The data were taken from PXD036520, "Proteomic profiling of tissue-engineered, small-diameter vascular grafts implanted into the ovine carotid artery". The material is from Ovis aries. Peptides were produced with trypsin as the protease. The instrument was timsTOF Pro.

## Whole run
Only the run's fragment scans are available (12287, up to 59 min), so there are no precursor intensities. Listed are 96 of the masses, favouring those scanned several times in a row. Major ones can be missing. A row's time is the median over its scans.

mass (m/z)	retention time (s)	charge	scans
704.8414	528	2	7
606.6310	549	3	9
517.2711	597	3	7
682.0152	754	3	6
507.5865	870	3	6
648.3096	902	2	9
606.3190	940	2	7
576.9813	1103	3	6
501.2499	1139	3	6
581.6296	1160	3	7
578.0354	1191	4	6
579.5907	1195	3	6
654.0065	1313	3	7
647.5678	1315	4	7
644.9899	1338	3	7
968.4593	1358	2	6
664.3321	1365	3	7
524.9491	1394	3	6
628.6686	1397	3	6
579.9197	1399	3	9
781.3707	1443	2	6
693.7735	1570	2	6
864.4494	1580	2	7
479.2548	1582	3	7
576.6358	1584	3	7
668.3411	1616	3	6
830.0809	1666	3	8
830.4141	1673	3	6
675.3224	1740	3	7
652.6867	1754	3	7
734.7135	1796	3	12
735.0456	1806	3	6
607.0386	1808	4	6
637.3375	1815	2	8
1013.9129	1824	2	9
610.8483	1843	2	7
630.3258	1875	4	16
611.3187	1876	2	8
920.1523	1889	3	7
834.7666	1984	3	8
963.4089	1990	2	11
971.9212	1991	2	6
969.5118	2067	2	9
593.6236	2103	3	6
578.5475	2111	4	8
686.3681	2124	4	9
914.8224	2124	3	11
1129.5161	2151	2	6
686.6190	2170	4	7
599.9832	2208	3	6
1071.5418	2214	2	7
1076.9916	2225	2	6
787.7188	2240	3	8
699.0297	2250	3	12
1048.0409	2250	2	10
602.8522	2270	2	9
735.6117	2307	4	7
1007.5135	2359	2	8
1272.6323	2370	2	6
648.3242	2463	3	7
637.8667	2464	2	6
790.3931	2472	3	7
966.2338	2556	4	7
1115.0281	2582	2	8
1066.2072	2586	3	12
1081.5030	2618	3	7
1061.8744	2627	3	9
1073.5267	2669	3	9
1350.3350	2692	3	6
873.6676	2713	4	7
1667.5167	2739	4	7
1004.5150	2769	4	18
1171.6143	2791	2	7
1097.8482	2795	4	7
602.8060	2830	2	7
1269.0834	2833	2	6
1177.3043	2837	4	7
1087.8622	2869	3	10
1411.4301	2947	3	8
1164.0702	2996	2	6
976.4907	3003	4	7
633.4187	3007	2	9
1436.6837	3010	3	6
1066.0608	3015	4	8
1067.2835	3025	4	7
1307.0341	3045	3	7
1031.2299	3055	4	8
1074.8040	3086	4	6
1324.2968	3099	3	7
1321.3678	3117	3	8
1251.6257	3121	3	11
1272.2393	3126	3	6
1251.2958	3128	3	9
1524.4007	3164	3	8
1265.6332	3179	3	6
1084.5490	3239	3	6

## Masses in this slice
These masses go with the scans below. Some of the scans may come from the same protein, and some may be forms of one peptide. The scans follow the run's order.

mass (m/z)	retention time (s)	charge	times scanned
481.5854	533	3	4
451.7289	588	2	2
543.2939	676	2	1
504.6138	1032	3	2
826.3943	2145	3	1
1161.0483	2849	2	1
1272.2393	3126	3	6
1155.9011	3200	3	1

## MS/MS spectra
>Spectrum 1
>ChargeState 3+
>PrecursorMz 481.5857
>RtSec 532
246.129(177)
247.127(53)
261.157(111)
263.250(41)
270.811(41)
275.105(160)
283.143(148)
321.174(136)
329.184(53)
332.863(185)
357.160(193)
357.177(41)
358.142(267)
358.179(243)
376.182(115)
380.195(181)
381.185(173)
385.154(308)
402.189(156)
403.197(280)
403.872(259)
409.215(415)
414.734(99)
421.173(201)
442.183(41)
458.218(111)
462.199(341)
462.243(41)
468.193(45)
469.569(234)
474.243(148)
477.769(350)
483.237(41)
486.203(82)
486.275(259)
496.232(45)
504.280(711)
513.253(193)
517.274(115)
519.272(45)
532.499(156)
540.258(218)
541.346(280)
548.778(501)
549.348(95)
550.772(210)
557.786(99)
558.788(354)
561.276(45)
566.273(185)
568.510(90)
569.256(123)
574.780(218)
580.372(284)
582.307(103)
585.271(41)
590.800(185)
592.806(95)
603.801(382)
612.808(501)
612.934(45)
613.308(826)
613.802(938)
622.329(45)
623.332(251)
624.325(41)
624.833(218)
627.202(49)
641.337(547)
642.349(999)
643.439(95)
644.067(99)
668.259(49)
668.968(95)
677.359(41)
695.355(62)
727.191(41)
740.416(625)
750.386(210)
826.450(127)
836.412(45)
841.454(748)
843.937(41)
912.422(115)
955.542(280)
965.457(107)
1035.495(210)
Matched peaks:
261.157 y3+ +GGK
376.182 y4+ +N(deam)
504.280 y5+ +K
641.337 y6+ +H
321.174 y6++
740.416 y7+ +V
841.454 y8+ +T
477.769 y9++ +L
557.786 y10++ +C(cam)
329.184 b3+ +SIQ
548.778 y10-H2O++
612.808 y11-H2O++
613.308 y11-NH3++
585.271 b5-NH3+
474.243 int. C(cam)LTV
Potential peptides: {"SIQC(cam)LTVHKN(deam)GGK": 0.98}
Source protein: WD repeat domain 1 (WDR1, A0AC11ASA1)

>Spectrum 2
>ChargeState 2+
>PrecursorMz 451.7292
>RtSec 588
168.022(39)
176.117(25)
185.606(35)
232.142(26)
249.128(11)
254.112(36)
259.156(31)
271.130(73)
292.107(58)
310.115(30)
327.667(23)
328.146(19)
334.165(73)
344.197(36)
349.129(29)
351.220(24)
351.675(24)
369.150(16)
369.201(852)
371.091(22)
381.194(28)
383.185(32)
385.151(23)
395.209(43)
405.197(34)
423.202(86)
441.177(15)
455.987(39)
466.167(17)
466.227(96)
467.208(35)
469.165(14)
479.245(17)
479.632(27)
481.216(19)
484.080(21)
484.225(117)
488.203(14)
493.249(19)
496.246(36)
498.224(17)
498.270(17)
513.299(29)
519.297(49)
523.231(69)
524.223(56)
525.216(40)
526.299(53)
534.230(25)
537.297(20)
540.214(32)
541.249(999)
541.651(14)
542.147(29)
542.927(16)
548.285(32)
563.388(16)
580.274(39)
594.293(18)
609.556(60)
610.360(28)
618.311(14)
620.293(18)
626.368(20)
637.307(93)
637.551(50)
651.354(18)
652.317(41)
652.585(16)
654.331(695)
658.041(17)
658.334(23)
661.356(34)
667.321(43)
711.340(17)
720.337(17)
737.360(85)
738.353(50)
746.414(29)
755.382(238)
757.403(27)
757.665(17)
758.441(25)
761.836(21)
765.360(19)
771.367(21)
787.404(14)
Matched peaks:
232.142 y2+ +GR
369.201 y3+ +H
484.225 y4+ +D
541.249 y5+ +G
271.130 y5++
654.331 y6+ +I
327.667 y6++
755.382 y7+ +T
249.128 b2+ +FT
467.208 y4-NH3+
523.231 y5-H2O+
524.223 y5-NH3+
637.307 y6-NH3+
737.360 y7-H2O+
738.353 y7-NH3+
344.197 b3-H2O+
310.115 int. GDH
423.202 int. IGDH
Potential peptides: {"FTIGDHGR": 0.99}
Source protein: WD repeat domain 1 (WDR1, A0AC11ASA1)

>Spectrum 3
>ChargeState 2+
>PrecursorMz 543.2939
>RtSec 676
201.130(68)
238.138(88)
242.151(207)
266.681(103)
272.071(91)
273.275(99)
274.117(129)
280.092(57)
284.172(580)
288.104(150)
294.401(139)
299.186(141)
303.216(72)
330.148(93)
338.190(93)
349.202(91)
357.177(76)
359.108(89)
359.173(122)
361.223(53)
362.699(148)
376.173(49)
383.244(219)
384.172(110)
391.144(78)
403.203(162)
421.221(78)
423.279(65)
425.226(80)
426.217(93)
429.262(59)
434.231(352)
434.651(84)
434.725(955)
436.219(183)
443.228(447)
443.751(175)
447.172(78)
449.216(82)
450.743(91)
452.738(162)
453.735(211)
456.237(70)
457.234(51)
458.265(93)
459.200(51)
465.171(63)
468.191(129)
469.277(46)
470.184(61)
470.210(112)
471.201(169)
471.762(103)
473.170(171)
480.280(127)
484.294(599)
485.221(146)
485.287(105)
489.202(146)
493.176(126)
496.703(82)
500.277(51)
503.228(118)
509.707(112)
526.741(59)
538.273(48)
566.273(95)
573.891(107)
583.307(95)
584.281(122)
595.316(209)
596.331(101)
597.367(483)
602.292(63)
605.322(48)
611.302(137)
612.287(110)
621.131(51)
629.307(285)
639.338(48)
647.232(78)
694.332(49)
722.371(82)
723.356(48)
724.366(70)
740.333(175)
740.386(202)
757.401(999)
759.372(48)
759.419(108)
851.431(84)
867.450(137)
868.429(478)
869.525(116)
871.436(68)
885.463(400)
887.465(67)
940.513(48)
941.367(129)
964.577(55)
Against scan 1, the neutral mass is about 357.16 Da lighter. Moved by the same mass, divided by the ion's charge: that scan's y6+ to 284.172 (y2+ here), y7+ to 383.244 (y3+ here), y8+ to 484.294 (y4+ here), y9++ to 299.186 (y5++ here).
Matched peaks:
284.172 y2+ +HK
383.244 y3+ +V
484.294 y4+ +T
597.367 y5+ +L
299.186 y5++
757.401 y6+ +C(cam)
885.463 y7+ +Q
443.228 y7++
602.292 b5+
740.386 y6-NH3+
867.450 y7-H2O+
868.429 y7-NH3+
434.231 y7-H2O++
434.725 y7-NH3++
471.201 b4-H2O+
584.281 b5-H2O+
242.151 int. IQ
503.228 int. QC(cam)LT
Potential peptides: {"SIQC(cam)LTVHK": 0.99}
Source protein: WD repeat domain 1 (WDR1, A0AC11ASA1)

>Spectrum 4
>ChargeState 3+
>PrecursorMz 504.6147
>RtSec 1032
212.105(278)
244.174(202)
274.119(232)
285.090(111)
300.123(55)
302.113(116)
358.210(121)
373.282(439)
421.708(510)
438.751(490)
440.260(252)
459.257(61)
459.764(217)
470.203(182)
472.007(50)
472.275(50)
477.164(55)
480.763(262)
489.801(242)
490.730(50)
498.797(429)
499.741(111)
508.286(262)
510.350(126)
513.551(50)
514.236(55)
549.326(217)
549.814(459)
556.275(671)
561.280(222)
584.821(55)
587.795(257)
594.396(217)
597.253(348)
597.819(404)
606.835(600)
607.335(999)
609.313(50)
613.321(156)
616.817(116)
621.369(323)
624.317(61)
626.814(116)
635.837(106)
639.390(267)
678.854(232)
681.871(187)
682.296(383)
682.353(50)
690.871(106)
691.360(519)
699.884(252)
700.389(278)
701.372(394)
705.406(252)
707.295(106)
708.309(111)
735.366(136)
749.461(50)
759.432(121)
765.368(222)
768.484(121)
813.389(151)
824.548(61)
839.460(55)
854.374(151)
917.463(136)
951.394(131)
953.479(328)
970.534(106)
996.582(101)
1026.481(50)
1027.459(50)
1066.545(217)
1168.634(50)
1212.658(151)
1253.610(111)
Matched peaks:
373.282 y3+ +LLK
639.390 y5+ +EH
996.582 y8+ +TQK
498.797 y8++
549.326 y9++ +T
1212.658 y10+ +D
606.835 y10++
699.884 y11++ +W
626.814 b10++
621.369 y5-H2O+
749.461 y6-H2O+
597.819 y10-H2O++
690.871 y11-H2O++
691.360 y11-NH3++
561.280 b9-H2O++
358.210 int. TQK
459.257 int. TTQK
508.286 int. KEHL
700.389 y11++ 13C
Potential peptides: {"IWDTTQKEHLLK": 0.99}
Source protein: WD repeat domain 1 (WDR1, A0AC11ASA1)

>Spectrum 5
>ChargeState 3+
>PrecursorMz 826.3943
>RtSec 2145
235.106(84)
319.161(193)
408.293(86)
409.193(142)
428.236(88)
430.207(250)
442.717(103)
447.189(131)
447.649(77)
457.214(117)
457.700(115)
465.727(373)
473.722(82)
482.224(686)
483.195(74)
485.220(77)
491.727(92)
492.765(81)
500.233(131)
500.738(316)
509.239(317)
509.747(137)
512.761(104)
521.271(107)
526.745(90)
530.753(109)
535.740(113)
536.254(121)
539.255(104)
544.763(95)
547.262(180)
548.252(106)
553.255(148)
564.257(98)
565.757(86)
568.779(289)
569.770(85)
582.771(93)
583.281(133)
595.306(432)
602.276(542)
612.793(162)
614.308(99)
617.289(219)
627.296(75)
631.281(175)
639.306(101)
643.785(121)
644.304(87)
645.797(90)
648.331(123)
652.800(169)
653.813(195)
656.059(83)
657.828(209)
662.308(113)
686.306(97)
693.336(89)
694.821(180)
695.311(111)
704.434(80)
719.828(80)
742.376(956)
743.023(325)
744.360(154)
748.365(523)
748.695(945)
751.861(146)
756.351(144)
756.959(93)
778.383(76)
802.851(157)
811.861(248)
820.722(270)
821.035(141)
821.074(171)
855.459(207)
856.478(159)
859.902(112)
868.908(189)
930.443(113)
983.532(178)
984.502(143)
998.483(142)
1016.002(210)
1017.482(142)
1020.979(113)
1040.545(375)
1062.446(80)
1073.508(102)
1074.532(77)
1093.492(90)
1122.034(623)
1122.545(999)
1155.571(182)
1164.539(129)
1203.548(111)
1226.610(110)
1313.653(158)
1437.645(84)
Matched peaks:
319.161 y3+ +DGK
482.224 y4+ +Y
595.306 y5+ +I
742.376 y6+ +F
855.459 y7+ +I
428.236 y7++
983.532 y8+ +Q
1040.545 y9+ +G
1155.571 y10+ +D
1226.610 y11+ +A
1313.653 y12+ +S
1016.002 y19++
1073.508 y20++ +D
1122.034 y21++ +P
748.365 y21+++
235.106 b2+ +FS
447.189 b4+ +PD
1093.492 b10+
547.262 b10++
1164.539 b11+ +A
582.771 b11++
1437.645 b14+ +SAD
811.861 b16++ +GQ
998.483 b19++ +IFI
569.770 y10-NH3++
756.351 b7-H2O+
617.289 b12-H2O++
652.800 b13-H2O++
802.851 b16-H2O++
859.902 b17-NH3++
820.722 parent-NH3+++
748.695 y21+++ 13C
1122.545 y21++ 13C
Potential peptides: {"FSPDGNRFATASADGQIFIYDGK": 0.99}
Source protein: WD repeat domain 1 (WDR1, A0AC11ASA1)

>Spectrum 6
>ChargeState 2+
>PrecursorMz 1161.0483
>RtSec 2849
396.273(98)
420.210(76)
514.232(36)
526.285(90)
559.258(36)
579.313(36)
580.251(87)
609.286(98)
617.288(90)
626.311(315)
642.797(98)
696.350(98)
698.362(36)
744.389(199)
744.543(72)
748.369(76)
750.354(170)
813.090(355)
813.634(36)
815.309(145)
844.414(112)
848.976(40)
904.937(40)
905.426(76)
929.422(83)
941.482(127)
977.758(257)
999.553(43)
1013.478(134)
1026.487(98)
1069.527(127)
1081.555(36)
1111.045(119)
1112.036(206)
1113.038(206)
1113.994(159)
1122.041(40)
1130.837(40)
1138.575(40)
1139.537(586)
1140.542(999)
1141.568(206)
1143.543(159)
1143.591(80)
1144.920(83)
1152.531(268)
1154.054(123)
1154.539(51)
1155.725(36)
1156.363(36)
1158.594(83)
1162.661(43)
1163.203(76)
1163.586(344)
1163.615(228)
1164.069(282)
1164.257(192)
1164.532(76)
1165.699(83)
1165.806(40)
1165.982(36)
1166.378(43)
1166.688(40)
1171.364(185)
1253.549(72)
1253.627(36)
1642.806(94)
Matched peaks:
420.210 y4+
580.251 y5+ +C(cam)
750.354 y7+ +AV
1081.555 y10+ +AFL
1138.575 y11+ +G
904.937 y17++
1111.045 y21++
626.311 b6+
844.414 b8+ +AF
1642.806 b16+
1152.531 parent-NH3++
Potential peptides: {"(carb)-GPVTDLAFSHDGAFLAVC(cam)DASK": 0.40}
Source protein: WD repeat domain 1 (WDR1, A0AC11ASA1), if the peptide is right

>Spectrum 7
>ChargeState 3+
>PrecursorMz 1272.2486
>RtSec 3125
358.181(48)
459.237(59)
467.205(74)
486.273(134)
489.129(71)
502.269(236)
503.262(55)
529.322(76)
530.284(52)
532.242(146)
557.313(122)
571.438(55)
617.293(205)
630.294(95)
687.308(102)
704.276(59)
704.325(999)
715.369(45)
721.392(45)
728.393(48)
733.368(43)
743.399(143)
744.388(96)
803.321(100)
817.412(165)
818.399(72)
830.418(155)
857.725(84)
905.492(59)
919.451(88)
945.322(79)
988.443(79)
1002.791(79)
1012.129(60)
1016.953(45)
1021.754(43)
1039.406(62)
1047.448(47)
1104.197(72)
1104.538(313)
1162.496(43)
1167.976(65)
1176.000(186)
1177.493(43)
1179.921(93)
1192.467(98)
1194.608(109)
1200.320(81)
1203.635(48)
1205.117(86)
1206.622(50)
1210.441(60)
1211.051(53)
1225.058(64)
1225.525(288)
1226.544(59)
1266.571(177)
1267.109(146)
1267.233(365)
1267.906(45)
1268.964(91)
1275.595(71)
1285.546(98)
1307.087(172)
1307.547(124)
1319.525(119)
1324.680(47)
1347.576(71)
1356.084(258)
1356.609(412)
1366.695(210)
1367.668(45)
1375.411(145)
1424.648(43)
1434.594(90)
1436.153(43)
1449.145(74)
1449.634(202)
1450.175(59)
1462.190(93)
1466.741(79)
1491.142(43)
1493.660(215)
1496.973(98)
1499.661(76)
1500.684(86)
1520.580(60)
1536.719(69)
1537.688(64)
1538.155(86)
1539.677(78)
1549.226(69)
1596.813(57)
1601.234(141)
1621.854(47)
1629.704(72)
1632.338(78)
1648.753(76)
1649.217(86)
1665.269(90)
Matched peaks:
502.269 y4+
617.293 y5+ +D
704.325 y6+ +S
817.412 y7+ +L
1104.538 y9+ +WT
733.368 y12++ +VYV
1629.704 y28++
486.273 b4+
557.313 b5+ +A
743.399 b6+ +W
830.418 b7+ +S
1356.084 b24++
1449.145 b25++ +W
1499.661 b26++ +T
687.308 y6-NH3+
1347.576 b24-NH3++
1491.142 b26-NH3++
529.322 a5+
1266.571 parent-NH3+++
Potential peptides: {"IVC(cam)LAWSPDNEHFASGGMDMMVYVWTLSDPETR": 0.90}
Source protein: WD repeat domain 1 (WDR1, A0AC11ASA1)

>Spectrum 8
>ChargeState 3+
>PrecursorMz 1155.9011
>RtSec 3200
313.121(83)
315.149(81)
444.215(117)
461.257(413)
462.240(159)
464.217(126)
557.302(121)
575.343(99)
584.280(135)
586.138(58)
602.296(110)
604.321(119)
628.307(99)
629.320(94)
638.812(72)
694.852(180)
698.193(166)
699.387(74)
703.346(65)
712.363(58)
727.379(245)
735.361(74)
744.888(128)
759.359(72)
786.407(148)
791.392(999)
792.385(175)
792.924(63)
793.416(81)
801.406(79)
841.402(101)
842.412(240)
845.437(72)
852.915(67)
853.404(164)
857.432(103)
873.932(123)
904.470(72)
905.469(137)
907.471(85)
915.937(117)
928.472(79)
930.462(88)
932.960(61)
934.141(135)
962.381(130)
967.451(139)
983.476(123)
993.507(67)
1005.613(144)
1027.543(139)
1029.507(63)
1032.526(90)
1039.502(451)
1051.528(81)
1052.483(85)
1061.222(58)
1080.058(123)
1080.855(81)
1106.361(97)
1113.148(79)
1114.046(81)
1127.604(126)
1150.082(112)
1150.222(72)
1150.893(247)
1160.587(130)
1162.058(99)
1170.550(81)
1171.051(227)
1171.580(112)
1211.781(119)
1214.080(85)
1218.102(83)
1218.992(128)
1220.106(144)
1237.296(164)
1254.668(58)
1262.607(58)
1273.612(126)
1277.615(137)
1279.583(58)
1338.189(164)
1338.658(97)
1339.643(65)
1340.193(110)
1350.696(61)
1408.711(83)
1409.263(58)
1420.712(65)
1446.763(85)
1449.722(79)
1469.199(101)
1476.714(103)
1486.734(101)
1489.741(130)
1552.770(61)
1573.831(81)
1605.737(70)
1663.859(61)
Matched peaks:
461.257 y3+ +WQK
791.392 y6+ +GC(cam)L
904.470 y7+ +L
1032.526 y8+ +Q
1160.587 y9+ +Q
694.852 y11++ +LD
801.406 y13++ +NV
1170.550 y20++
1220.106 y21++ +V
1476.714 y26++
628.307 b5+
727.379 b6+ +V
444.215 y3-NH3+
557.302 y4-NH3+
1162.058 y20-NH3++
1150.222 parent-NH3+++
464.217 int. NTFT
Potential peptides: {"IWDVNVNSVVNTFTMGSNVLDQQLGC(cam)LWQK": 0.90}
Source protein: WD repeat domain 1 (WDR1, A0AC11ASA1)

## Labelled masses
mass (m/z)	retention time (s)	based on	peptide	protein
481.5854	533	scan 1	SIQC(cam)LTVHKN(deam)GGK	WDR1
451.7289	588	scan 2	FTIGDHGR	WDR1
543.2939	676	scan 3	SIQC(cam)LTVHK	WDR1
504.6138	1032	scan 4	IWDTTQKEHLLK	WDR1
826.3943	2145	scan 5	FSPDGNRFATASADGQIFIYDGK	WDR1
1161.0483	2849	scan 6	(carb)-GPVTDLAFSHDGAFLAVC(cam)DASK (only a guess)	WDR1, if the peptide is right
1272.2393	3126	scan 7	IVC(cam)LAWSPDNEHFASGGMDMMVYVWTLSDPETR	WDR1
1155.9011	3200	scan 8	IWDVNVNSVVNTFTMGSNVLDQQLGC(cam)LWQK	WDR1

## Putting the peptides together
- Scans 1, 2, 3, 4, 5, 7 and 8: 7 peptides of WD repeat domain 1 (WDR1, A0AC11ASA1). These scans cover residues 84-95, 183-190, 197-219, 260-289, 322-334 and 539-571 of its 610 residues. Scan 6 may belong here too.